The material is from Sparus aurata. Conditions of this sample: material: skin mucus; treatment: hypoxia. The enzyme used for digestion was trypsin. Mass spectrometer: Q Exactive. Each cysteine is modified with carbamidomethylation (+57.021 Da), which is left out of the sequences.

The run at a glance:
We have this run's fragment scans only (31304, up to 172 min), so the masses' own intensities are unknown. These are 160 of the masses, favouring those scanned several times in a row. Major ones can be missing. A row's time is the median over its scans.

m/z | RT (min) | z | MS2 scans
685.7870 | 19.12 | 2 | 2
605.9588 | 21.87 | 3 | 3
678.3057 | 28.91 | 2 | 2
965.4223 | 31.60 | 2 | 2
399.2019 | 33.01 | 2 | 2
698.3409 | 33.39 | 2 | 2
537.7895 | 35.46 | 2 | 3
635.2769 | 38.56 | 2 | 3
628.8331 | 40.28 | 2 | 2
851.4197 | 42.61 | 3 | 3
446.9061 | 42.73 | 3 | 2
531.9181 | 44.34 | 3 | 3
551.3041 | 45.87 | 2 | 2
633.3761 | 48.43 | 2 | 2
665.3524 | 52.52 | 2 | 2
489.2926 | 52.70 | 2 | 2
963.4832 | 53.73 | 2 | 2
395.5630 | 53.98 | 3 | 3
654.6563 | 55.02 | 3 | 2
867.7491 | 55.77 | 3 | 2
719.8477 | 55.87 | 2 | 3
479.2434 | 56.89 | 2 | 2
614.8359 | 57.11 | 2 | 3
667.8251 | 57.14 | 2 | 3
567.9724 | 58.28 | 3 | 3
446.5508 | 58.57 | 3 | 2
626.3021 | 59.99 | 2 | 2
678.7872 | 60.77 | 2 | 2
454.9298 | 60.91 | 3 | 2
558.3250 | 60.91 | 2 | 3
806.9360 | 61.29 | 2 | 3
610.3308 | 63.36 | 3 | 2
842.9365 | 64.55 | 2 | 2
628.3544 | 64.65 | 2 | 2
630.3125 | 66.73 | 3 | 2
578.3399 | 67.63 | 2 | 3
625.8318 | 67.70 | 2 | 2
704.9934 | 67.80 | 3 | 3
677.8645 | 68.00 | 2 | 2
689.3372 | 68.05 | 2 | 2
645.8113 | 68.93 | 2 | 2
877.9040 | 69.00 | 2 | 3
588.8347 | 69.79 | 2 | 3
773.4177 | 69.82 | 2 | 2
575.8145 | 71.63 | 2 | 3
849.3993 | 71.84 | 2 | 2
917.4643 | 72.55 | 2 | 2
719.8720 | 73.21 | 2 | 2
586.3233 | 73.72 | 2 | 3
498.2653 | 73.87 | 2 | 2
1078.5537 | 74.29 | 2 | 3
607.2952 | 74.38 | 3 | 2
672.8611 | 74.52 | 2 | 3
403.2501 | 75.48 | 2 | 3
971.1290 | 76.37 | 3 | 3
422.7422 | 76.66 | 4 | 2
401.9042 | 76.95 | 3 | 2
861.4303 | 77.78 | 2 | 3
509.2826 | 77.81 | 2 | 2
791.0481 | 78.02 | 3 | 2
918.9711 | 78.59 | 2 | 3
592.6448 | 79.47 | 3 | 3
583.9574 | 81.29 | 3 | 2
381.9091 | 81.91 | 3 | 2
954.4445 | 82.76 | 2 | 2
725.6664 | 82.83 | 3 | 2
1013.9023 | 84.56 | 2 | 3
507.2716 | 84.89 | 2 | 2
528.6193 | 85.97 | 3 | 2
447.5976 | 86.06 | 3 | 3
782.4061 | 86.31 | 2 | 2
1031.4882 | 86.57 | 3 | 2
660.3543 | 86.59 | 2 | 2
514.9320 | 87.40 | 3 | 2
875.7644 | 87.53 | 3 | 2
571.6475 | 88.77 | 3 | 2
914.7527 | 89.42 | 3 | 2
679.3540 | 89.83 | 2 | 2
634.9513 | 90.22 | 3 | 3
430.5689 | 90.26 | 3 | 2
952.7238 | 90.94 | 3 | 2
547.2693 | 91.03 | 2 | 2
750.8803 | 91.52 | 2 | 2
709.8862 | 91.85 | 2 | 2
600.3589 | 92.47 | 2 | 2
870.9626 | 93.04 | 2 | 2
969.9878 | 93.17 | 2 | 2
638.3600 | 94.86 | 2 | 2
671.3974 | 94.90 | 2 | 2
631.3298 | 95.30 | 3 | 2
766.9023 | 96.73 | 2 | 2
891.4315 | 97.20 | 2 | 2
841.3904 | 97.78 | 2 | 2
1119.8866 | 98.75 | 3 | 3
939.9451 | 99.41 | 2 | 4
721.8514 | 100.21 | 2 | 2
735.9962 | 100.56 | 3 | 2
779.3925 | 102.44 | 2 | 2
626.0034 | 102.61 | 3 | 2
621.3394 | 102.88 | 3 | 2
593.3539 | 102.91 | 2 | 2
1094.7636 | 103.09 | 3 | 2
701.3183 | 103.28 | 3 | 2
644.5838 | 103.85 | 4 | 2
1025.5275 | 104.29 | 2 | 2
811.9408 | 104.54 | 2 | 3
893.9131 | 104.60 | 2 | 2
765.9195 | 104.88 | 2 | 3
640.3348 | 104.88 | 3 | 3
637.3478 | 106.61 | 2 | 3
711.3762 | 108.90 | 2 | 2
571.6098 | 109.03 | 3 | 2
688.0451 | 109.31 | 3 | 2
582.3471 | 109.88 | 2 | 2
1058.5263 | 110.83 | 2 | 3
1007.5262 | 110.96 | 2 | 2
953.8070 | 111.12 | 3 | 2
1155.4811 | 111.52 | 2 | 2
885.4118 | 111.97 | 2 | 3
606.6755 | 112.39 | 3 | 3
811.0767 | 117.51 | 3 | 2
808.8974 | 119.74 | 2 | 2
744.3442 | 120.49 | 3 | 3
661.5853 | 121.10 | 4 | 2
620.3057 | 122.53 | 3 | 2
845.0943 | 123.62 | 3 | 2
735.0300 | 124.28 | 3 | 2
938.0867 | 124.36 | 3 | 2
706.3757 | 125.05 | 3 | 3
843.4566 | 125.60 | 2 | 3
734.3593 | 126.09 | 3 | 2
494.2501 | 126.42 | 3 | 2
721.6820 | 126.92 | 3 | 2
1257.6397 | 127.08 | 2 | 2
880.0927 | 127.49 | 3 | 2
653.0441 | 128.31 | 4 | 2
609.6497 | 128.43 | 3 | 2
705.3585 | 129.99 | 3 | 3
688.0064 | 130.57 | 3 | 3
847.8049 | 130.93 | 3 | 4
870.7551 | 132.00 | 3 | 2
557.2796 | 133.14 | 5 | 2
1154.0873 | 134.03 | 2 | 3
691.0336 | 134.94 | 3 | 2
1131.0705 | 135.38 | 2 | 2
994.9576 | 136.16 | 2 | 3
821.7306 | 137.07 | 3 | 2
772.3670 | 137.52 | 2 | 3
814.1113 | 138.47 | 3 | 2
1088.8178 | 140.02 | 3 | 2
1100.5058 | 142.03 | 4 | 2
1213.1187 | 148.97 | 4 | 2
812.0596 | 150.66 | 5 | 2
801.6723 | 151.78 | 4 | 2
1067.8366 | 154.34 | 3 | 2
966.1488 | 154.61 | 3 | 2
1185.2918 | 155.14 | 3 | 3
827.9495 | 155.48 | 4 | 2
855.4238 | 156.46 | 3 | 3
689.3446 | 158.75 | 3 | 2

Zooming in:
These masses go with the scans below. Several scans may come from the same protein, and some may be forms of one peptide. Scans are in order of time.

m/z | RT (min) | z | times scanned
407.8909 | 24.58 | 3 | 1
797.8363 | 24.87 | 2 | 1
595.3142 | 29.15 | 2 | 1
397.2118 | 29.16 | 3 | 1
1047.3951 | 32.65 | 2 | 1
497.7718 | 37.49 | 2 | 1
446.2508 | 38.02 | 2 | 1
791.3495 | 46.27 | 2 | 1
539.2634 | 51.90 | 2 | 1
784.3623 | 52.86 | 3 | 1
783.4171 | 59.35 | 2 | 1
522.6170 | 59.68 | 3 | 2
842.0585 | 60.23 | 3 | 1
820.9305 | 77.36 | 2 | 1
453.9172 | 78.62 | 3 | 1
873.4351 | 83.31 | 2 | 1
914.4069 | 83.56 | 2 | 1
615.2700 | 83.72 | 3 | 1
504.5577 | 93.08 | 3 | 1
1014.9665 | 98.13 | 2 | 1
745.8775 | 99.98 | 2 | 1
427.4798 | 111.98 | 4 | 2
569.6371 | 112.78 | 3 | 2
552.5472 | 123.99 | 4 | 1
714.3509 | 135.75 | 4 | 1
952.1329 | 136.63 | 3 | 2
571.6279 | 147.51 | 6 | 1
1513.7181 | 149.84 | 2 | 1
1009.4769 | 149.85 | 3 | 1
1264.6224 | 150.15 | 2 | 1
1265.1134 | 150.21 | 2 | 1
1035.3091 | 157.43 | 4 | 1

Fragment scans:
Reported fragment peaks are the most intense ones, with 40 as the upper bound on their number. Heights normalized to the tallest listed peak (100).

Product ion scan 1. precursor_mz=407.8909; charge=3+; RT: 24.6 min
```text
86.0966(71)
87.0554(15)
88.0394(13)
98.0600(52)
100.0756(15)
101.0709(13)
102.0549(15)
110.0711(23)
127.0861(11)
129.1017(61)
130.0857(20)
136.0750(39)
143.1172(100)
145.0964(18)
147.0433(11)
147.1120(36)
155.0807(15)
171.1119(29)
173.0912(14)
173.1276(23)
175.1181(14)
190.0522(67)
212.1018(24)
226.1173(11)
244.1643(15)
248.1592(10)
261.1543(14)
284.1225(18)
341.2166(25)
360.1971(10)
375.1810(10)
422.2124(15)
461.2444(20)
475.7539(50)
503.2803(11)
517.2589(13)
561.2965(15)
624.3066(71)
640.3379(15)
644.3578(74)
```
Ranked matches:
1) ATVPNVHVQEK: 99%
Interpreted peaks: y1-H2O = 129.1017, y8^2 = 475.7539, y1 = 147.1120, immonium H = 110.0711, y1-NH3 = 130.0857, a2 = 145.0964, immonium E = 102.0549, b2-H2O = 155.0807, a3 = 244.1643, immonium N = 87.0554, y5 = 640.3379, b2 = 173.0912, immonium Q = 101.0709, y4 = 503.2803, b7^2 = 360.1971

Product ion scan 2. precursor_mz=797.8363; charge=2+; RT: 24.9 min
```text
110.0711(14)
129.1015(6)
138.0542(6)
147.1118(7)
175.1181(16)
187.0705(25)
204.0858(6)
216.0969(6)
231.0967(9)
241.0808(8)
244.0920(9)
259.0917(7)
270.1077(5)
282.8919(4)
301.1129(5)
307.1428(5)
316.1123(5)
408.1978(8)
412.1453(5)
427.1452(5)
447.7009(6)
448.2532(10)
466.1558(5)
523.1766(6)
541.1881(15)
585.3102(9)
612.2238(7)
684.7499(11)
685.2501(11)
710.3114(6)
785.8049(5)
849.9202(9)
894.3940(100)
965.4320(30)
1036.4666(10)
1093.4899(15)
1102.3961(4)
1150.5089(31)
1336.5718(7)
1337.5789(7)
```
Ranked matches:
1) EEGEGGAAPSTSTMDR: 99%
Interpreted peaks: y8 = 894.3940, y12 = 1150.5089, y9 = 965.4320, EG internal = 187.0705, y1 = 175.1181, y11 = 1093.4899, b6-H2O = 541.1881, y10 = 1036.4666, GEG internal = 244.0920, a2 = 231.0967, b2-H2O = 241.0808, y14+i = 1337.5789, b7-H2O = 612.2238, y14 = 1336.5718, b2 = 259.0917, y8^2 = 447.7009, y6 = 710.3114, b3 = 316.1123, b4-H2O = 427.1452, GEGG internal = 301.1129

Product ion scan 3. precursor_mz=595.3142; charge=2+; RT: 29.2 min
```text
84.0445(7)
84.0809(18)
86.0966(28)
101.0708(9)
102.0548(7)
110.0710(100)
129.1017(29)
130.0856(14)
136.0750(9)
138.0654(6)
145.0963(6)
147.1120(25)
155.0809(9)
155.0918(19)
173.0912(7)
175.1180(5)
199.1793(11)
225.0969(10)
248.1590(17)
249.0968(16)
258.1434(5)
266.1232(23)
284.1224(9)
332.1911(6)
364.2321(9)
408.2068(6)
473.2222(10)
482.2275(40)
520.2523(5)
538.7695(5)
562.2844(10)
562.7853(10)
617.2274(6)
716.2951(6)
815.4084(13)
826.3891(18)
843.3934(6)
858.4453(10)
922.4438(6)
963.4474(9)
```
Ranked matches:
1) LLHSDNYVTK: 99%
Interpreted peaks: immonium H = 110.0710, y8^2 = 482.2275, y1-H2O = 129.1017, immonium L/I = 86.0966, y1 = 147.1120, immonium K-NH3 = 84.0809, y7 = 826.3891, y2 = 248.1590, y1-NH3 = 130.0856, a2 = 199.1793, y8-H2O^2 = 473.2222, HS internal = 225.0969, b3 = 364.2321, y8 = 963.4474, immonium Y = 136.0750, b7 = 843.3934, y9^2 = 538.7695

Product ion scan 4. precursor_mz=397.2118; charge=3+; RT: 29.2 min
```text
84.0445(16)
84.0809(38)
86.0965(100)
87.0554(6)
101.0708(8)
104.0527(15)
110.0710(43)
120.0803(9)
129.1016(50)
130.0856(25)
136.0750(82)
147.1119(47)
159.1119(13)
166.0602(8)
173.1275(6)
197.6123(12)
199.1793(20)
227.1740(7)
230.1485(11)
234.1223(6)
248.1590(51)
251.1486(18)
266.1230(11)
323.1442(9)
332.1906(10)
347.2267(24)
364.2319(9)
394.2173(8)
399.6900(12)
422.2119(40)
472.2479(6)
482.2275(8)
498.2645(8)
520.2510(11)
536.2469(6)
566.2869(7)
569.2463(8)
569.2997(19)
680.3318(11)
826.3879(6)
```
Same neutral mass as scan 3, in a different charge state and at about the same time. Recurring here: that scan's b3, y1, y2, y7 and y8^2.
Ranked matches:
1) LLHSDNYVTK: 99%
Interpreted peaks: immonium L/I = 86.0965, immonium Y = 136.0750, y2 = 248.1590, y1-H2O = 129.1016, y1 = 147.1119, immonium H = 110.0710, immonium K-NH3 = 84.0809, y1-NH3 = 130.0856, y3 = 347.2267, a2 = 199.1793, LH internal = 251.1486, y2-H2O = 230.1485, b6 = 680.3318, b3 = 364.2319, y8^2 = 482.2275, b2 = 227.1740, b5 = 566.2869, y7 = 826.3879, immonium N = 87.0554

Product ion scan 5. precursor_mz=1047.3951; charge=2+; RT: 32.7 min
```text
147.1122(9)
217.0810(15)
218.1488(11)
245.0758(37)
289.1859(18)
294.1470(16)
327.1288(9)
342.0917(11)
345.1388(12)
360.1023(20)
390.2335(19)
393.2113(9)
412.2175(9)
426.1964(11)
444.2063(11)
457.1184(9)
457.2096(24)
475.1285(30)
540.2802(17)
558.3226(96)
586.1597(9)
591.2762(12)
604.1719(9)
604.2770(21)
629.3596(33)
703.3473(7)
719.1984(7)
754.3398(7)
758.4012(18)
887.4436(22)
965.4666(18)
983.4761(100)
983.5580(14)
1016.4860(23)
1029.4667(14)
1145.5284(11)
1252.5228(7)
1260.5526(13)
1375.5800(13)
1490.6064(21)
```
Ranked matches: no reliable match

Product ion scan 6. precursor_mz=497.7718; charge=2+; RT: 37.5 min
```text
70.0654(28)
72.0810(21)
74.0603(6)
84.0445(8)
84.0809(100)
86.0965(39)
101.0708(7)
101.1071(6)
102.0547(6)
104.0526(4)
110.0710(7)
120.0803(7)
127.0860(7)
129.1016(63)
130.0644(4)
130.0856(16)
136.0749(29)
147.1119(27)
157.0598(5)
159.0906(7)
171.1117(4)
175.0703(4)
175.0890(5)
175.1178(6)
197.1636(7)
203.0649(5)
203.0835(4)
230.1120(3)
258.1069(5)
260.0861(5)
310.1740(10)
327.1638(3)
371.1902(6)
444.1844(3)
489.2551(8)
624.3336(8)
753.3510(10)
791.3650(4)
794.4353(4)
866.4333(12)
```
Ranked matches:
1) KLEQWYK: 98%
Interpreted peaks: immonium K-NH3 = 84.0809, y1-H2O = 129.1016, immonium L/I = 86.0965, immonium Y = 136.0749, y1 = 147.1119, y1-NH3 = 130.0856, y6 = 866.4333, y5 = 753.3510, y2 = 310.1740, parent-NH3^2 = 489.2551, immonium E-H2O = 84.0445, immonium Q = 101.0708, immonium W = 159.0906, immonium E = 102.0547, LEQ internal = 371.1902, a1 = 101.1071, EQW internal = 444.1844

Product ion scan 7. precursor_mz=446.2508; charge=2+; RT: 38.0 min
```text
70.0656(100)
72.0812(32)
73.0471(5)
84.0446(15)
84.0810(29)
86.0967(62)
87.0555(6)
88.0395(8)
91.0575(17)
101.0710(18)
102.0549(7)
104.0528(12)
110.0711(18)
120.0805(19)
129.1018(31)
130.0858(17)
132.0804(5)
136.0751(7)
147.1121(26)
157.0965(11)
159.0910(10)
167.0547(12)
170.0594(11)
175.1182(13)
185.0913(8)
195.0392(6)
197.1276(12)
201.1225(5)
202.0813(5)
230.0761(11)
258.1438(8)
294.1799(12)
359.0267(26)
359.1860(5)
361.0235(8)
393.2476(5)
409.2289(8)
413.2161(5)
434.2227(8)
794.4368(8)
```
Ranked matches:
1) PSNSIVFK: 80%
Interpreted peaks: immonium P = 70.0656, immonium L/I = 86.0967, immonium V = 72.0812, y1-H2O = 129.1018, immonium K-NH3 = 84.0810, y1 = 147.1121, immonium F = 120.0805, y1-NH3 = 130.0858, y2 = 294.1799, a2 = 157.0965, y7 = 794.4368, b2 = 185.0913, immonium N = 87.0555, y3 = 393.2476, SI internal = 201.1225, SN internal = 202.0813

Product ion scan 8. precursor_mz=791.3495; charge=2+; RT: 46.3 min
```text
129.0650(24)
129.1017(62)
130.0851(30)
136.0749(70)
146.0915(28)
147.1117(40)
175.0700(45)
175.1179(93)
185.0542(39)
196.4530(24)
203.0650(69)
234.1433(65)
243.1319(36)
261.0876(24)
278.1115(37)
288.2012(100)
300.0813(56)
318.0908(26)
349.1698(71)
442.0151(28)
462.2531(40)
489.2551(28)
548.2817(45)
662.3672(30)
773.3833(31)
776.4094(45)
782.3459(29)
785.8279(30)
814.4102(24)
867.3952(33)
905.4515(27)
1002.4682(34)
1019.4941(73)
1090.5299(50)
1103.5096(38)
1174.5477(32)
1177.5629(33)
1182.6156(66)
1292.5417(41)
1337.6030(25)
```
Ranked matches:
1) DSDSSANENSLLDSK: 99%
Interpreted peaks: y9 = 1019.4941, y3 = 349.1698, b2 = 203.0650, y2 = 234.1433, y1-H2O = 129.1017, b3-H2O = 300.0813, y10 = 1090.5299, a2 = 175.0700, y7 = 776.4094, y4 = 462.2531, y1 = 147.1117, b2-H2O = 185.0542, y9-NH3 = 1002.4682, y11 = 1177.5629, y1-NH3 = 130.0851, y6 = 662.3672, y8 = 905.4515, b3 = 318.0908

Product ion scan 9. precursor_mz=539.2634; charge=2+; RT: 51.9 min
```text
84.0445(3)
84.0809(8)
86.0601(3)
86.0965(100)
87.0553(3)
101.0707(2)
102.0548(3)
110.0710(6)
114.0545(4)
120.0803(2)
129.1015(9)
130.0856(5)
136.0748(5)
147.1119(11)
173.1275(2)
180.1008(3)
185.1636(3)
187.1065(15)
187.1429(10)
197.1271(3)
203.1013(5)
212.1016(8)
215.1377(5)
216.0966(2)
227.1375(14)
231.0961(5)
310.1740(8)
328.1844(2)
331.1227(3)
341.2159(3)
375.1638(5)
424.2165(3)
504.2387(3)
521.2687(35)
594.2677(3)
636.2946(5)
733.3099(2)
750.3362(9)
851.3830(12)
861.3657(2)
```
Ranked matches:
1) [Acetyl]-ALTNDPNYK: 99%
Interpreted peaks: immonium L/I = 86.0965, y4 = 521.2687, b2 = 227.1375, y7 = 851.3830, y1 = 147.1119, LT-CO internal = 187.1429, y6 = 750.3362, y1-H2O = 129.1015, y2 = 310.1740, PN internal = 212.1016, immonium K-NH3 = 84.0809, y5 = 636.2946, y1-NH3 = 130.0856, LT internal = 215.1377, immonium Y = 136.0748, PNY internal = 375.1638, b1 = 114.0545, y3 = 424.2165, y4-NH3 = 504.2387, LT-H2O internal = 197.1271, a1 = 86.0601, TND internal = 331.1227, immonium N = 87.0553, TN internal = 216.0966, b3 = 328.1844, y6-NH3 = 733.3099

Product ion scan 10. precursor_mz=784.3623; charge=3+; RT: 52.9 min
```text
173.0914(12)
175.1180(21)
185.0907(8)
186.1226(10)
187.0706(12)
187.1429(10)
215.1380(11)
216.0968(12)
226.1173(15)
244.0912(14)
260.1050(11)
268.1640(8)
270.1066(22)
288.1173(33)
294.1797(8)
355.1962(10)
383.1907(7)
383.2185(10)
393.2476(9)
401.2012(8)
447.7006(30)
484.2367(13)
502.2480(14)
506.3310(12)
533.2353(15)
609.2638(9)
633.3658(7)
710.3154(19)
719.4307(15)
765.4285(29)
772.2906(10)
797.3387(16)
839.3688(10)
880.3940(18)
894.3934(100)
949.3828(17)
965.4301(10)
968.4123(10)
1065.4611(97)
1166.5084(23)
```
Compared with scan 2, the neutral mass is about 756.41 Da heavier. Shared peaks include that scan's y1, y6, y8, y8^2 and y9.
Ranked matches:
1) ATLDEVKEEGEGGAAPSTSTMDR: 90%
Interpreted peaks: y8 = 894.3934, y8^2 = 447.7006, y1 = 175.1180, y6 = 710.3154, y7 = 797.3387, GEG internal = 244.0912, b2 = 173.0914, y9 = 965.4301, y5 = 609.2638, b4 = 401.2012, b3-H2O = 268.1640, b4-H2O = 383.1907

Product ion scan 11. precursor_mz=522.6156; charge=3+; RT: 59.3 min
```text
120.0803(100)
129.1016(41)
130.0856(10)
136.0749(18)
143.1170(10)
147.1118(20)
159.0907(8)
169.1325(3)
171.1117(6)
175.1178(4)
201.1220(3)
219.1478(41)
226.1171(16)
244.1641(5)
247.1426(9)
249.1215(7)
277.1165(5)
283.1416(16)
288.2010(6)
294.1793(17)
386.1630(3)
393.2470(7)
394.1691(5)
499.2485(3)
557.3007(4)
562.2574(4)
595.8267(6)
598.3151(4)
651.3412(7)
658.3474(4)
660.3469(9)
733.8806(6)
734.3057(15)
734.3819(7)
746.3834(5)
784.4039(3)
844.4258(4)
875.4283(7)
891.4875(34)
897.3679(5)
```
Ranked matches:
1) VFEGNKPSNSIVFK: 99%
Interpreted peaks: immonium F = 120.0803, y1-H2O = 129.1016, a2 = 219.1478, y8 = 891.4875, y1 = 147.1118, y2 = 294.1793, y1-NH3 = 130.0856, y12^2 = 660.3469, b2 = 247.1426, y12-H2O^2 = 651.3412, y3 = 393.2470, y13^2+i = 734.3819, FE-CO internal = 249.1215, y11^2 = 595.8267, y13^2 = 733.8806, FE internal = 277.1165, PSNSIV internal = 598.3151, PSNSI internal = 499.2485, PSNS internal = 386.1630, SI internal = 201.1220

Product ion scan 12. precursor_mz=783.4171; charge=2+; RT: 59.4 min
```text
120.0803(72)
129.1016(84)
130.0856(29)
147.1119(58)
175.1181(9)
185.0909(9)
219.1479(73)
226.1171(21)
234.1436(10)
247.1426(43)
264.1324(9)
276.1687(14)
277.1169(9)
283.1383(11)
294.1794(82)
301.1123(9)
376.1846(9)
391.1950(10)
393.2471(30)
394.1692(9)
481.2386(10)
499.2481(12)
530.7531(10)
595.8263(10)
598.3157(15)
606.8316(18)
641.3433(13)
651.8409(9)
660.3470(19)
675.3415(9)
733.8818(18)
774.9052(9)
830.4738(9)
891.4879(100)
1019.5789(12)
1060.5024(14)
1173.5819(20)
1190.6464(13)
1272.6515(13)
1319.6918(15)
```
The same neutral mass as scan 11, at another charge and at about the same time. Recurring here: scan 11's b2, y1, y2, y3, y8, y11^2, y12^2 and y13^2.
Ranked matches:
1) VFEGNKPSNSIVFK: 99%
Interpreted peaks: y8 = 891.4879, y1-H2O = 129.1016, y2 = 294.1794, a2 = 219.1479, immonium F = 120.0803, y1 = 147.1119, b2 = 247.1426, y3 = 393.2471, y1-NH3 = 130.0856, b11 = 1173.5819, y12^2 = 660.3470, y13^2 = 733.8818, y12 = 1319.6918, PSNSIV internal = 598.3157, y2-H2O = 276.1687, b10 = 1060.5024, b12 = 1272.6515, y11 = 1190.6464, PSNSI internal = 499.2481, y9 = 1019.5789, b10^2 = 530.7531, y11^2 = 595.8263, FE internal = 277.1169, PS internal = 185.0909, parent-NH3^2 = 774.9052, EGN internal = 301.1123, b3 = 376.1846, b6 = 675.3415

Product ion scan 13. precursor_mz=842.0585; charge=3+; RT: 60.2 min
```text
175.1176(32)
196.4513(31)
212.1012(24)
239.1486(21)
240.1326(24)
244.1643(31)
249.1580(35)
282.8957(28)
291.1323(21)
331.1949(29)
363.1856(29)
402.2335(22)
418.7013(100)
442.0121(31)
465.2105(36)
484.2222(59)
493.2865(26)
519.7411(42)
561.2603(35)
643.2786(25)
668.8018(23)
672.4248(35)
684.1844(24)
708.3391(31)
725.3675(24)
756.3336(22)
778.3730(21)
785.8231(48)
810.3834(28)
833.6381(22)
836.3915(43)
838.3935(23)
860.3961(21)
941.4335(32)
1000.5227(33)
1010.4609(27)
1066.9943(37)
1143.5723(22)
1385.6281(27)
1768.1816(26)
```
Ranked matches:
1) EAVRDHQMATTGGTQTDLFTCGK: 90%
Interpreted peaks: b7^2 = 418.7013, b8^2 = 484.2222, b7 = 836.3915, b9^2 = 519.7411, y4 = 465.2105, b10-H2O^2 = 561.2603, y8 = 941.4335, b6 = 708.3391, y6^2 = 363.1856, y13 = 1385.6281, y6 = 725.3675, b13-H2O^2 = 668.8018

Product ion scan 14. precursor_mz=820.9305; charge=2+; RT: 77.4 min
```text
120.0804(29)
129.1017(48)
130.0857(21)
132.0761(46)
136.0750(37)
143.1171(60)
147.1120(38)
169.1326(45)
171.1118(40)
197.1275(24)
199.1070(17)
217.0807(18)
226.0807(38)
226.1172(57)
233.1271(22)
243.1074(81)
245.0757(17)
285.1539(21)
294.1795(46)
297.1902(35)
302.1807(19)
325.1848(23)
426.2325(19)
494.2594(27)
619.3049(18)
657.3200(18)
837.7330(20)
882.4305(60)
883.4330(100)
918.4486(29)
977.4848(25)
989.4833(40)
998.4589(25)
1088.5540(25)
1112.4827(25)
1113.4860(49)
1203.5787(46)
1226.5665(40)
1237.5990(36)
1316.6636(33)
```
Ranked matches:
1) AGPVLDVAANSQEELK: 90%
Interpreted peaks: b3 = 226.1172, y1-H2O = 129.1017, y11 = 1203.5787, y9 = 989.4833, y1 = 147.1120, a4 = 297.1902, y12 = 1316.6636, y8 = 918.4486, y10 = 1088.5540, b4 = 325.1848, y1-NH3 = 130.0857
Another precursor seems to contribute: AVNQLDDPQYAEFK (2+), giving b2 = 171.1118, b3 = 285.1539, y2 = 294.1795, y4 = 494.2594, y5 = 657.3200, y7 = 882.4305, y9 = 1112.4827

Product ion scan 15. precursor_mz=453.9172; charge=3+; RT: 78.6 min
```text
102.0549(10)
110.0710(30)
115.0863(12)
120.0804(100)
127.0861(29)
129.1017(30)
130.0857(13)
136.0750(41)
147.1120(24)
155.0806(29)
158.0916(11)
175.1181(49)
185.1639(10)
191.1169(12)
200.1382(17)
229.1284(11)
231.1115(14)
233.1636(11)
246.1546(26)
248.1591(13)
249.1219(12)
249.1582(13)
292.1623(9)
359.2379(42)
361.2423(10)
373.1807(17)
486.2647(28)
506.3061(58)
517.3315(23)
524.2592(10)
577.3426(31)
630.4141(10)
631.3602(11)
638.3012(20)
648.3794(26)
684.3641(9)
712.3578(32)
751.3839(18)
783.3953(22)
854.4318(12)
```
Ranked matches:
1) TDRLPEAAFLAR: 99%
Interpreted peaks: immonium F = 120.0804, y4 = 506.3061, y1 = 175.1181, y3 = 359.2379, b6 = 712.3578, y5 = 577.3426, b4 = 486.2647, y6 = 648.3794, y2 = 246.1546, b7 = 783.3953, b3 = 373.1807, b8 = 854.4318, y2-NH3 = 229.1284, y1-NH3 = 158.0916, immonium E = 102.0549, a6 = 684.3641, b5^2 = 292.1623

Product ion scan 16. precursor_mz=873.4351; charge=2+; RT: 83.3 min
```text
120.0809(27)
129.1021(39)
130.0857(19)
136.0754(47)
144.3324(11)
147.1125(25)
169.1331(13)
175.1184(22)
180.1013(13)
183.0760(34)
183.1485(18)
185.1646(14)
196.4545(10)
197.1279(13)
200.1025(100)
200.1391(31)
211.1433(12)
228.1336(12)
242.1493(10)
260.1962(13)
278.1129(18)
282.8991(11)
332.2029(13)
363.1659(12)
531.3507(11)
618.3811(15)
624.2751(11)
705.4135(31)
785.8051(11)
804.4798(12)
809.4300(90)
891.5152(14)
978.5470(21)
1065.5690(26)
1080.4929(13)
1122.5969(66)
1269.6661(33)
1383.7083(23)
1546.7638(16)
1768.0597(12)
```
Ranked matches:
1) AQYNFGSSSVSSGTLIK: 99%
Interpreted peaks: b2 = 200.1025, y12 = 1122.5969, immonium Y = 136.0754, y1-H2O = 129.1021, b2-NH3 = 183.0760, y13 = 1269.6661, y7 = 705.4135, immonium F = 120.0809, y11 = 1065.5690, y1 = 147.1125, y14 = 1383.7083, y10 = 978.5470, y1-NH3 = 130.0857, YN internal = 278.1129, y15 = 1546.7638, y6 = 618.3811, y9 = 891.5152, y2 = 260.1962, b3 = 363.1659, y8 = 804.4798, b5 = 624.2751, y5 = 531.3507

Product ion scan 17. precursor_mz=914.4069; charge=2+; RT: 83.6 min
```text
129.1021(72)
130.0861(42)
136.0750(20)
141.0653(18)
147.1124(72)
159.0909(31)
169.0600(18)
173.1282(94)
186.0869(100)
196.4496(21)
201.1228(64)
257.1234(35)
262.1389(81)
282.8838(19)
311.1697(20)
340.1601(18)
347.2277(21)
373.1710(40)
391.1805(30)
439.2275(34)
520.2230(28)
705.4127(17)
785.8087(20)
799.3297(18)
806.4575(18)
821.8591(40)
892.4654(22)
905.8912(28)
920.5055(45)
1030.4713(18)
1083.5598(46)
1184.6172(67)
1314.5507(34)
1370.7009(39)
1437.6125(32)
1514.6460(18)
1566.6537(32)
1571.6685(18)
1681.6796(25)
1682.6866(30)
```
Ranked matches:
1) ANAGSLNMRDMFEEDK: 99%
Interpreted peaks: b2 = 186.0869, SL-CO internal = 173.1282, y2 = 262.1389, y1-H2O = 129.1021, y1 = 147.1124, SL internal = 201.1228, y1-NH3 = 130.0861, y14^2 = 821.8591, y3-H2O = 373.1710, b3 = 257.1234, y10 = 1314.5507, b14 = 1566.6537, b13 = 1437.6125, b15+i = 1682.6866, y3 = 391.1805, y4 = 520.2230, parent-NH3^2 = 905.8912, b15 = 1681.6796, y13 = 1571.6685, b10 = 1030.4713, b2-NH3 = 169.0600, y12 = 1514.6460

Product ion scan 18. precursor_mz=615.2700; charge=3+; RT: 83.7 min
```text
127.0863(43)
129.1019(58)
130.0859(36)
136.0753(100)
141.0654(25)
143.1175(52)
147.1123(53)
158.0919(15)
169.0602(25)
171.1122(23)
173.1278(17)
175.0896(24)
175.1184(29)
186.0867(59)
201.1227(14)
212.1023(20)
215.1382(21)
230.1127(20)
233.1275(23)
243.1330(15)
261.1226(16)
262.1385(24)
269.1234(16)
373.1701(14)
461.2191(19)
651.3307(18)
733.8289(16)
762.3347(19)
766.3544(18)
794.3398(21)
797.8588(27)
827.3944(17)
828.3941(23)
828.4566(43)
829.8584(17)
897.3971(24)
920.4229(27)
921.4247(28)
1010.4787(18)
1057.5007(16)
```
Ranked matches:
1) ANAGSLNMRDM[Oxidation]FEEDK: 50%
2) ANAGSLNM[Oxidation]RDMFEEDK: 40%
Too few site-determining ions to place the modification firmly.
Interpreted peaks (top candidate): b2 = 186.0867, y1-H2O = 129.1019, y1 = 147.1123, y1-NH3 = 130.0859, y14-CH4SO^2 = 797.8588, b2-NH3 = 169.0602, y2 = 262.1385, y13^2 = 794.3398, y14^2 = 829.8584, a2 = 158.0919, y3-H2O = 373.1701

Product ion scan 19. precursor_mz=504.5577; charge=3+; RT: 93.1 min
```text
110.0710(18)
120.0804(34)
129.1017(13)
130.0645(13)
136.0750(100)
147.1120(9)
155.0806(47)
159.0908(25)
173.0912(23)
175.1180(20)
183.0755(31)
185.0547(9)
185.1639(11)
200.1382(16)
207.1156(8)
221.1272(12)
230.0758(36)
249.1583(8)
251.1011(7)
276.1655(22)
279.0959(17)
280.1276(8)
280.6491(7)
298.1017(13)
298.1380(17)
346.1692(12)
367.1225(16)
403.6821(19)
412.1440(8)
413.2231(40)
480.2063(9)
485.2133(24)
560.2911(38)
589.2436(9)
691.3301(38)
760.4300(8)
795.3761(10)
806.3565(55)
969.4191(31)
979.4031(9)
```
Ranked matches:
1) EADNIYN[Deamidated]MFHTR: 99%
Interpreted peaks: immonium Y = 136.0750, y6 = 806.3565, y3 = 413.2231, y4 = 560.2911, y5 = 691.3301, DN internal = 230.0758, immonium F = 120.0804, b2-H2O = 183.0755, y7 = 969.4191, y7^2 = 485.2133, a2 = 173.0912, y2 = 276.1655, y1 = 175.1180, y6^2 = 403.6821, immonium H = 110.0710, YN[Deamidated] internal = 279.0959, b3-H2O = 298.1017, y5^2 = 346.1692, y3^2 = 207.1156, b4-H2O = 412.1440, YN[Deamidated]-CO internal = 251.1011, y4^2 = 280.6491

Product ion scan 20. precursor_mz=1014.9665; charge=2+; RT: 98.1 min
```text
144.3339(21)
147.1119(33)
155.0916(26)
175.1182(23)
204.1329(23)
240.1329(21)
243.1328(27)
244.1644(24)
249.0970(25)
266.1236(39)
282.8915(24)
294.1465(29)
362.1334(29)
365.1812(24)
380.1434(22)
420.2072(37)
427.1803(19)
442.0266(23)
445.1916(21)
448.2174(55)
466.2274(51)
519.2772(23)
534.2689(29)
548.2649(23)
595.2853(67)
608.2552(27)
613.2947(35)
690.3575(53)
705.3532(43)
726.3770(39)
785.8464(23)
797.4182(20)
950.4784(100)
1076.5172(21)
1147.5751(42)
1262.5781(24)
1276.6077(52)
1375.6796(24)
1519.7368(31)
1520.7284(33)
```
Ranked matches:
1) ESYEGSVEENTIGVEVMR via the M+1 peak: 90%
Interpreted peaks: y6 = 690.3575, y11 = 1276.6077, y10 = 1147.5751, y14+i = 1520.7284, y14 = 1519.7368, y4 = 534.2689, b3-H2O = 362.1334, y12 = 1375.6796, y1 = 175.1182, b3 = 380.1434, SVEE internal = 445.1916

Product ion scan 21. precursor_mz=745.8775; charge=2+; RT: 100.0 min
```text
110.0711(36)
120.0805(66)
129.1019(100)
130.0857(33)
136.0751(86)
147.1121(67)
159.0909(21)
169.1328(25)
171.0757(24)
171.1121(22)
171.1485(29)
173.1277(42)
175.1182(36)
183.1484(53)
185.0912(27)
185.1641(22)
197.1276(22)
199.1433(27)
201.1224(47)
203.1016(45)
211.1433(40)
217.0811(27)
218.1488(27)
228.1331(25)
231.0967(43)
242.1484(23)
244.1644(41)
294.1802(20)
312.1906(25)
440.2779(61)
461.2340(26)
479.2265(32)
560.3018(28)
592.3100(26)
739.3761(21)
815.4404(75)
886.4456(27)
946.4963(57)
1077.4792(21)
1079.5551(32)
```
Ranked matches:
1) TENSLSLWVNEAK: 99%
Interpreted peaks: y1-H2O = 129.1019, y1 = 147.1121, y8 = 946.4963, y2-NH3 = 201.1224, a2 = 203.1016, b2 = 231.0967, y1-NH3 = 130.0857, y5 = 560.3018, y2 = 218.1488, y4 = 461.2340, immonium W = 159.0909

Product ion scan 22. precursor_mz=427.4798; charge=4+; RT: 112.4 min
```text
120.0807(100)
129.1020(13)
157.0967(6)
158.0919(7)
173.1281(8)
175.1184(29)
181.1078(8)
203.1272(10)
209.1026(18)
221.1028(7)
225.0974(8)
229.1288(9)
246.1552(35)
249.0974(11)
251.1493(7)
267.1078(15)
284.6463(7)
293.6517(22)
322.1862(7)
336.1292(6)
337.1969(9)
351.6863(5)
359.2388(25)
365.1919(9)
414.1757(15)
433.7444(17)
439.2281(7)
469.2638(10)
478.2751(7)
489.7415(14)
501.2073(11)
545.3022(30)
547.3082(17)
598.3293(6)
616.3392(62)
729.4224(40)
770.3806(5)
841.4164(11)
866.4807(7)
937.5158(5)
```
Ranked matches:
1) FEHSIGVAHLAGELAR: 99%
Interpreted peaks: immonium F = 120.0807, y6 = 616.3392, y7 = 729.4224, y2 = 246.1552, y5 = 545.3022, y1 = 175.1184, y3 = 359.2388, AH internal = 209.1026, y8^2 = 433.7444, y11^2 = 547.3082, b3 = 414.1757, EH internal = 267.1078, b9^2 = 489.7415, GV-CO internal = 129.1020, b4 = 501.2073, b8 = 841.4164, EH-H2O internal = 249.0974, y9^2 = 469.2638, y2-NH3 = 229.1288, GVAH internal = 365.1919, HS internal = 225.0974, AH-CO internal = 181.1078, y1-NH3 = 158.0919, y8 = 866.4807, HL internal = 251.1493, AHL internal = 322.1862, GV internal = 157.0967, y6-H2O = 598.3293, y9 = 937.5158, b7 = 770.3806

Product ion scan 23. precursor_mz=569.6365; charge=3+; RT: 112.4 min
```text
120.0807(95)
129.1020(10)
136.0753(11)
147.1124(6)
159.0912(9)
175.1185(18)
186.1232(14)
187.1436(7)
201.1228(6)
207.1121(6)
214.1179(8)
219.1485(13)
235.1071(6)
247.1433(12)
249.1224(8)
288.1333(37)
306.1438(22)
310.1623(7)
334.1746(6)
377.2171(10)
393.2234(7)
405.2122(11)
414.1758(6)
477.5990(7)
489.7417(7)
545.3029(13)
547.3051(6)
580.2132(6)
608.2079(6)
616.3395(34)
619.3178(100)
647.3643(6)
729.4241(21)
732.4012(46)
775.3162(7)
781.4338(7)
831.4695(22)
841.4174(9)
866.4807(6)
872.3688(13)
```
The same neutral mass as scan 22, at another charge and at about the same time. Recurring here: that scan's b8, b9^2, y1, y5, y6, y7, y8 and y11^2.
Ranked matches:
1) FEHSIGVAHLAGELAR: 90%
Interpreted peaks: immonium F = 120.0807, y6 = 616.3395, y7 = 729.4241, y1 = 175.1185, y5 = 545.3029, b8 = 841.4174, a2 = 249.1224, y14^3 = 477.5990, b9^2 = 489.7417, AHLA internal = 393.2234, y13^2 = 647.3643, y11^2 = 547.3051, y8 = 866.4807, b3 = 414.1758

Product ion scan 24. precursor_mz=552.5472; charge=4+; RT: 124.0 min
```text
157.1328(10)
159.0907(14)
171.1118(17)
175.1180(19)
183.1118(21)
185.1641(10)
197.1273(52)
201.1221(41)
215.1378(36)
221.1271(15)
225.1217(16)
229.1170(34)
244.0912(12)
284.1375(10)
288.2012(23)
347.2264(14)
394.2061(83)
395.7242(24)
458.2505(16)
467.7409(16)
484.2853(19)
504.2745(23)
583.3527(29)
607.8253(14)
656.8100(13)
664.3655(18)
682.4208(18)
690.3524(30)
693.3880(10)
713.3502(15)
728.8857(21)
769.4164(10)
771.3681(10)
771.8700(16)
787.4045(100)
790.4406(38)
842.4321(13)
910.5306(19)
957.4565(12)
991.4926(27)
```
Ranked matches:
1) ELENALERNEVDLVVHSLK: 90%
Interpreted peaks: a2 = 215.1378, y5 = 583.3527, y4 = 484.2853, y8 = 910.5306, y6 = 682.4208, b2-H2O = 225.1217, y3 = 347.2264, y13^2 = 769.4164

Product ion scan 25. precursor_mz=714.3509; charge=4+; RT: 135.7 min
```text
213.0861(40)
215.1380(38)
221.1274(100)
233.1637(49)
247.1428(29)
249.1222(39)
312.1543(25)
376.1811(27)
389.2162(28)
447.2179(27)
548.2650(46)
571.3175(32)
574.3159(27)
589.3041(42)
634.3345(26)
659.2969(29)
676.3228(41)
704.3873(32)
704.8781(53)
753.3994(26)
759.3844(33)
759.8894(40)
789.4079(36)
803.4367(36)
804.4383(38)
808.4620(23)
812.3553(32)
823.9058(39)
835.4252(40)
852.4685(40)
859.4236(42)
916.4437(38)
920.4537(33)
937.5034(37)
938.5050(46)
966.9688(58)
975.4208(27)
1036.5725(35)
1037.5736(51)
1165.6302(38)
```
Ranked matches:
1) TFTTQETITNAESARDWLLQTANDK: 90%
Interpreted peaks: a2 = 221.1274, y17^2 = 966.9688, y5 = 548.2650, y15^2 = 859.4236, y6 = 676.3228, y13^2+i = 759.8894, y14^2 = 823.9058, b2 = 249.1222, y16^2 = 916.4437, y7 = 789.4079, y13^2 = 759.3844, y6-NH3 = 659.2969, y4 = 447.2179, y3 = 376.1811

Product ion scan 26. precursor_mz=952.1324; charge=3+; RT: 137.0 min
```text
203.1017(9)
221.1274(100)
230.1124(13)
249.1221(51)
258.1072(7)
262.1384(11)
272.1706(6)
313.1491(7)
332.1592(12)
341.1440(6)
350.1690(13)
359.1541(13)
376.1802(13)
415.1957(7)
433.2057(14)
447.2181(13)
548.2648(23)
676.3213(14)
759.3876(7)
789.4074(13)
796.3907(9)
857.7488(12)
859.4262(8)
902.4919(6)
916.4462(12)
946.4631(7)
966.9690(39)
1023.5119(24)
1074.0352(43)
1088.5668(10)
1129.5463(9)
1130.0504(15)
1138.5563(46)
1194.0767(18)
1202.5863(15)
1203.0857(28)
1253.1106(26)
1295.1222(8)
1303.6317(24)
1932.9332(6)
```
Same neutral mass as scan 25, in a different charge state. Recurring here: scan 25's y4, y5, y6, y7, y13^2, y15^2, y16^2 and y17^2.
Ranked matches:
1) TFTTQETITNAESARDWLLQTANDK: 99%
Interpreted peaks: a2 = 221.1274, b2 = 249.1221, y20^2 = 1138.5563, y19^2 = 1074.0352, y17^2 = 966.9690, y21^2+i = 1203.0857, y22^2 = 1253.1106, y23^2 = 1303.6317, y5 = 548.2648, y21-NH3^2 = 1194.0767, y20-NH3^2 = 1130.0504, y21^2 = 1202.5863, y6 = 676.3213, b4-H2O = 433.2057, y3 = 376.1802, TQ internal = 230.1124, y3-NH3 = 359.1541, y4 = 447.2181, b3 = 350.1690, y7 = 789.4074, b3-H2O = 332.1592, y16^2 = 916.4462, y2 = 262.1384, y9 = 1088.5668, y20-H2O^2 = 1129.5463, TT internal = 203.1017, y15^2 = 859.4262, y23-NH3^2 = 1295.1222, y13^2 = 759.3876, DWL internal = 415.1957, QE internal = 258.1072, y17 = 1932.9332, y8 = 902.4919

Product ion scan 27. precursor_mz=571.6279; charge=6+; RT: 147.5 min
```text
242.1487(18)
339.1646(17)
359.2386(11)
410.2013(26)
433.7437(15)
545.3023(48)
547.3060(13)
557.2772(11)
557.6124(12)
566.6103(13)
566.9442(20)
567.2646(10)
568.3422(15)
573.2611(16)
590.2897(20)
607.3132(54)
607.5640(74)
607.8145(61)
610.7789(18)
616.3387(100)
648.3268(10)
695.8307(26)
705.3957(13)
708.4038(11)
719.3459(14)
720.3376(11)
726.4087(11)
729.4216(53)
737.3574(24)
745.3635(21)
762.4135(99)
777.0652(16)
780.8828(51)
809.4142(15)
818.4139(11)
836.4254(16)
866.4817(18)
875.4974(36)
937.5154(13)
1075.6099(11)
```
Compared with scan 22, this peptide measures about 1717.83 Da heavier. Recurring here: that scan's y3, y5, y6, y7, y8, y8^2, y9 and y11^2.
Ranked matches:
1) QLGGAYFVYPGASHNRFEHSIGVAHLAGELAR: 90%
Interpreted peaks: y6 = 616.3387, y7 = 729.4216, y5 = 545.3023, b5-NH3 = 410.2013, b7 = 737.3574, b6 = 590.2897, b2 = 242.1487, y8 = 866.4817, b4-NH3 = 339.1646, b6-NH3 = 573.2611, y22^3 = 777.0652, b8 = 836.4254, y8^2 = 433.7437, y23^3 = 809.4142, b7-H2O = 719.3459, y9 = 937.5154, y11^2 = 547.3060, b7-NH3 = 720.3376, y3 = 359.2386, b8-H2O = 818.4139

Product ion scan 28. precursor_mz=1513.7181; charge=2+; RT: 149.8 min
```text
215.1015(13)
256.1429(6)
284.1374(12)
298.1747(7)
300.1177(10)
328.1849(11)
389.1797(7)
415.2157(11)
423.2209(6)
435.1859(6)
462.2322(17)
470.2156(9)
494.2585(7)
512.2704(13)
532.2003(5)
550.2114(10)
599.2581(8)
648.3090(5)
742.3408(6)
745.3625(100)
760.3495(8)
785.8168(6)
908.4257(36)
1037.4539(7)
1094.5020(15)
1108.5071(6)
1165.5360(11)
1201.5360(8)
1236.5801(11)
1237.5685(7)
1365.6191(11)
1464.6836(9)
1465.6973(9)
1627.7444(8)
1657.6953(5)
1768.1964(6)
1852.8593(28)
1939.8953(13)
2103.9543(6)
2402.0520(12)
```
Ranked matches:
1) DVISPLPDSYSPQYVEAAWYPWWEK: 99%
Interpreted peaks: y5 = 745.3625, y6 = 908.4257, y14 = 1852.8593, y3 = 462.2322, y7 = 1094.5020, y15 = 1939.8953, b5 = 512.2704, b2 = 215.1015, y19 = 2402.0520, PW internal = 284.1374, y10 = 1365.6191, y9 = 1236.5801, b3 = 328.1849, y8 = 1165.5360, b4 = 415.2157, PDS internal = 300.1177, PDSYS internal = 550.2114, y11+i = 1465.6973, y11 = 1464.6836, PWW internal = 470.2156, PWWE internal = 599.2581, y19^2 = 1201.5360, y12 = 1627.7444, PQY internal = 389.1797, ISP internal = 298.1747, b5-H2O = 494.2585, PW-CO internal = 256.1429, SYSP internal = 435.1859, PLPD internal = 423.2209, y4 = 648.3090

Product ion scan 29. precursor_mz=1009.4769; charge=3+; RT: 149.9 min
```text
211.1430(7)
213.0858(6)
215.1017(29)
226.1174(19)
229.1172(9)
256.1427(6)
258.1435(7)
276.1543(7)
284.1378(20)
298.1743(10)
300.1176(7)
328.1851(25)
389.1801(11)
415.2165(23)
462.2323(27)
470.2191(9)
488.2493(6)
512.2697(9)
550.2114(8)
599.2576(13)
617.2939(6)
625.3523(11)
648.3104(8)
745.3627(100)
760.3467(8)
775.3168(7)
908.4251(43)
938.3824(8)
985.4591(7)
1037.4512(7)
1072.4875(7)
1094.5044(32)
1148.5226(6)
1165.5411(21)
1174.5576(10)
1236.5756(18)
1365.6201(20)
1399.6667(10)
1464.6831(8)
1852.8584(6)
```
The same neutral mass as scan 28, in a different charge state and at about the same time. Recurring here: scan 28's y5, y6, y7, y8, y9, y10, y11 and y14.
Ranked matches:
1) DVISPLPDSYSPQYVEAAWYPWWEK: 99%
Interpreted peaks: y5 = 745.3627, y6 = 908.4251, y7 = 1094.5044, b2 = 215.1017, y3 = 462.2323, b3 = 328.1851, b4 = 415.2165, y8 = 1165.5411, PW internal = 284.1378, y10 = 1365.6201, PQ internal = 226.1174, y9 = 1236.5756, PWWE internal = 599.2576, b6 = 625.3523, PQY internal = 389.1801, ISP internal = 298.1743, b11 = 1174.5576, b13 = 1399.6667, PWW internal = 470.2191, b5 = 512.2697, VE internal = 229.1172, PDSYS internal = 550.2114, y11 = 1464.6831, y4 = 648.3104, y2 = 276.1543, y2-H2O = 258.1435, PDS internal = 300.1176, PL internal = 211.1430, y8-NH3 = 1148.5226, PQYV internal = 488.2493, PW-CO internal = 256.1427, y14 = 1852.8584, PQYVE internal = 617.2939, PD internal = 213.0858

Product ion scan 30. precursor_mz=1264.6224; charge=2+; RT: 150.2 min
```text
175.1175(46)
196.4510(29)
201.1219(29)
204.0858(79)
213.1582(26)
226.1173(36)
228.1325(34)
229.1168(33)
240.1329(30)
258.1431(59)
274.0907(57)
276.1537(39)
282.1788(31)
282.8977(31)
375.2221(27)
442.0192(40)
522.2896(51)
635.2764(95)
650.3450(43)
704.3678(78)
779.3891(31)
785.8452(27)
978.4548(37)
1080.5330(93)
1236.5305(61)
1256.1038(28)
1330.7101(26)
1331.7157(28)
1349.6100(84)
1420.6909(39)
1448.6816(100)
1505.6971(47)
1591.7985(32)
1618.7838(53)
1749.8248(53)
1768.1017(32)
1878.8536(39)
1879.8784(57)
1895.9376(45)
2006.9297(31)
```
Ranked matches:
1) FRSEDITEEELVGLMEQFVEK: 90%
Interpreted peaks: b12 = 1448.6816, b5 = 635.2764, y9 = 1080.5330, b11 = 1349.6100, b10 = 1236.5305, y2-H2O = 258.1431, b14 = 1618.7838, b15 = 1749.8248, y4 = 522.2896, b13 = 1505.6971, y5 = 650.3450, a12 = 1420.6909, b16 = 1878.8536, y2 = 276.1537, b8 = 978.4548, DI internal = 229.1168, y6 = 779.3891, b17 = 2006.9297, DI-CO internal = 201.1219, parent-NH3^2 = 1256.1038, y3 = 375.2221, LV internal = 213.1582

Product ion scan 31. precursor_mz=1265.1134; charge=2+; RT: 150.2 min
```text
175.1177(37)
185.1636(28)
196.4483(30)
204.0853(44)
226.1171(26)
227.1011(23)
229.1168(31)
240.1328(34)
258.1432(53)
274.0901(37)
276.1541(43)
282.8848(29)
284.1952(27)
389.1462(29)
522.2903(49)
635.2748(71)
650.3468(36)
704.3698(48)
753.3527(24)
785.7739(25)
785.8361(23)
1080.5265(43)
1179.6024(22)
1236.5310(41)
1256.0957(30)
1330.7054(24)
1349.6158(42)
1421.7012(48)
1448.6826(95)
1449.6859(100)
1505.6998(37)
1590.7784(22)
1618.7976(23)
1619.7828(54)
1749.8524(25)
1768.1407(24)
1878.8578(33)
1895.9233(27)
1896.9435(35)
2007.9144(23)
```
Ranked matches:
1) FRSEDITEEELVGLMEQFVEK via the M+1 peak: 99%
Interpreted peaks: b12+i = 1449.6859, b12 = 1448.6826, b5 = 635.2748, y2-H2O = 258.1432, y4 = 522.2903, y2 = 276.1541, y9 = 1080.5265, b11 = 1349.6158, b10 = 1236.5310, b13 = 1505.6998, y5 = 650.3468, b16 = 1878.8578, DI internal = 229.1168, parent-NH3^2 = 1256.0957, MEQ internal = 389.1462, b13^2 = 753.3527, b14 = 1618.7976, y10 = 1179.6024

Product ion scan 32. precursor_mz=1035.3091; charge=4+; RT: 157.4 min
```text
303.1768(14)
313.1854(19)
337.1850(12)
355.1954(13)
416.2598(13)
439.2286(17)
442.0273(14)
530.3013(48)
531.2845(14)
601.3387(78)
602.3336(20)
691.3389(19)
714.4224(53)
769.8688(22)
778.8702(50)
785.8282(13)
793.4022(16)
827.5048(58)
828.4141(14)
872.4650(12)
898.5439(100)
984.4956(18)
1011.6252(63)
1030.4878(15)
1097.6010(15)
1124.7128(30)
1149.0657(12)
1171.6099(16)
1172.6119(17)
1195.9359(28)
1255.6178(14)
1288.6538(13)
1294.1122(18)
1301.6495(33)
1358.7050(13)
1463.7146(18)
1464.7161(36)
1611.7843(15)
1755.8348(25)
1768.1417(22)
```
Ranked matches:
1) EILSGTGDKEPQTEAVAQLAQELYNTNLLIALIANLQR: 90%
Interpreted peaks: y8 = 898.5439, y5 = 601.3387, y9 = 1011.6252, y7 = 827.5048, y6 = 714.4224, b15^2 = 778.8702, y4 = 530.3013, y10 = 1124.7128, b15-H2O^2 = 769.8688, AQL internal = 313.1854, b19^2 = 984.4956, b12 = 1255.6178, b16^2 = 828.4141, y2 = 303.1768, y3 = 416.2598, KEP internal = 355.1954, KEP-H2O internal = 337.1850

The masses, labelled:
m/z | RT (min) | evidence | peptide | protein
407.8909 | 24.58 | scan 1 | ATVPNVHVQEK | Desmoglein 2 (A0A671Y448)
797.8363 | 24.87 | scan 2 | EEGEGGAAPSTSTMDR | rasal3
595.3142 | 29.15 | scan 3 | LLHSDNYVTK | cab39l1
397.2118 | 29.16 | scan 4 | LLHSDNYVTK | cab39l1
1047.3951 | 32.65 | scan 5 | unassigned | -
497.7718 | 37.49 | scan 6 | KLEQWYK | GPI
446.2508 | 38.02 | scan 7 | PSNSIVFK (uncertain) | GPI, if the peptide is right
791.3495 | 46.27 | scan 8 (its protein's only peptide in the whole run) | DSDSSANENSLLDSK | ube3a (rests on one peptide)
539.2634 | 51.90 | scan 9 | [Acetyl]-ALTNDPNYK | GPI
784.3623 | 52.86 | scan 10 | ATLDEVKEEGEGGAAPSTSTMDR | rasal3
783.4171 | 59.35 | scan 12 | VFEGNKPSNSIVFK | GPI
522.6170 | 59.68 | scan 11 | VFEGNKPSNSIVFK | GPI
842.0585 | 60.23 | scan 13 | EAVRDHQMATTGGTQTDLFTCGK | TCEA1
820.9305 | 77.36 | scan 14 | AGPVLDVAANSQEELK | PLCG1
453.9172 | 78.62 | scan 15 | TDRLPEAAFLAR | Coatomer subunit beta' (A0A671W6E6)
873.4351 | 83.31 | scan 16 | AQYNFGSSSVSSGTLIK | Desmoglein 2 (A0A671Y448)
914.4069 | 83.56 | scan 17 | ANAGSLNMRDMFEEDK | GPI
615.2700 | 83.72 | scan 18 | ANAGSLNMRDM[Oxidation]FEEDK (site uncertain) | GPI
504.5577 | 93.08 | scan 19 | EADNIYN[Deamidated]MFHTR | a variant or close relative of HD domain-containing protein (A0A671W541)
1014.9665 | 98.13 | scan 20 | ESYEGSVEENTIGVEVMR via the M+1 peak | Desmoglein 2 (A0A671Y448)
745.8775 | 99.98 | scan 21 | TENSLSLWVNEAK | rasal3
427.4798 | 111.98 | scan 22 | FEHSIGVAHLAGELAR | HD domain-containing protein (A0A671W541)
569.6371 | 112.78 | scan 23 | FEHSIGVAHLAGELAR | HD domain-containing protein (A0A671W541)
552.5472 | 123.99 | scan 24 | ELENALERNEVDLVVHSLK | HMBS
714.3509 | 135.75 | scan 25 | TFTTQETITNAESARDWLLQTANDK | GPI
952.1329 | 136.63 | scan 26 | TFTTQETITNAESARDWLLQTANDK | GPI
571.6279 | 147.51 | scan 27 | QLGGAYFVYPGASHNRFEHSIGVAHLAGELAR | HD domain-containing protein (A0A671W541)
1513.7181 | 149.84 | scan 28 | DVISPLPDSYSPQYVEAAWYPWWEK | VARS1
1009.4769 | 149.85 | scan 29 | DVISPLPDSYSPQYVEAAWYPWWEK | VARS1
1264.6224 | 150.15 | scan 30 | FRSEDITEEELVGLMEQFVEK | CBR1
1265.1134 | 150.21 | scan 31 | FRSEDITEEELVGLMEQFVEK via the M+1 peak | CBR1
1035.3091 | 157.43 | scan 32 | EILSGTGDKEPQTEAVAQLAQELYNTNLLIALIANLQR | cab39l1

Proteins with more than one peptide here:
- Scans 1, 16 and 20: 3 peptides of Desmoglein 2 (LOC115573164, A0A671Y448). These scans cover residues 254-271, 337-353 and 800-810 of its 1003 residues.
- Scans 2, 10 and 21: 3 peptides of RAS protein activator like 3 (rasal3, A0A671TG21). These scans cover residues 55-77 and 416-428 of its 1173 residues.
- Scans 3, 4 and 32: 2 peptides of Calcium binding protein 39, like 1 (cab39l1, A0A671X367). These scans cover residues 52-89 and 217-226 of its 342 residues.
- Scans 6, 9, 11, 12, 17, 18, 25 and 26: 5 peptides of Glucose-6-phosphate isomerase (GPI, A0A671TGH4). These scans cover residues 2-33, 209-233 and 470-483 of its 557 residues. Scan 7 may belong here too.
- Scans 19, 22, 23 and 27: 3 peptides of HD domain-containing protein (LOC115585100, A0A671W541) or of its close relatives.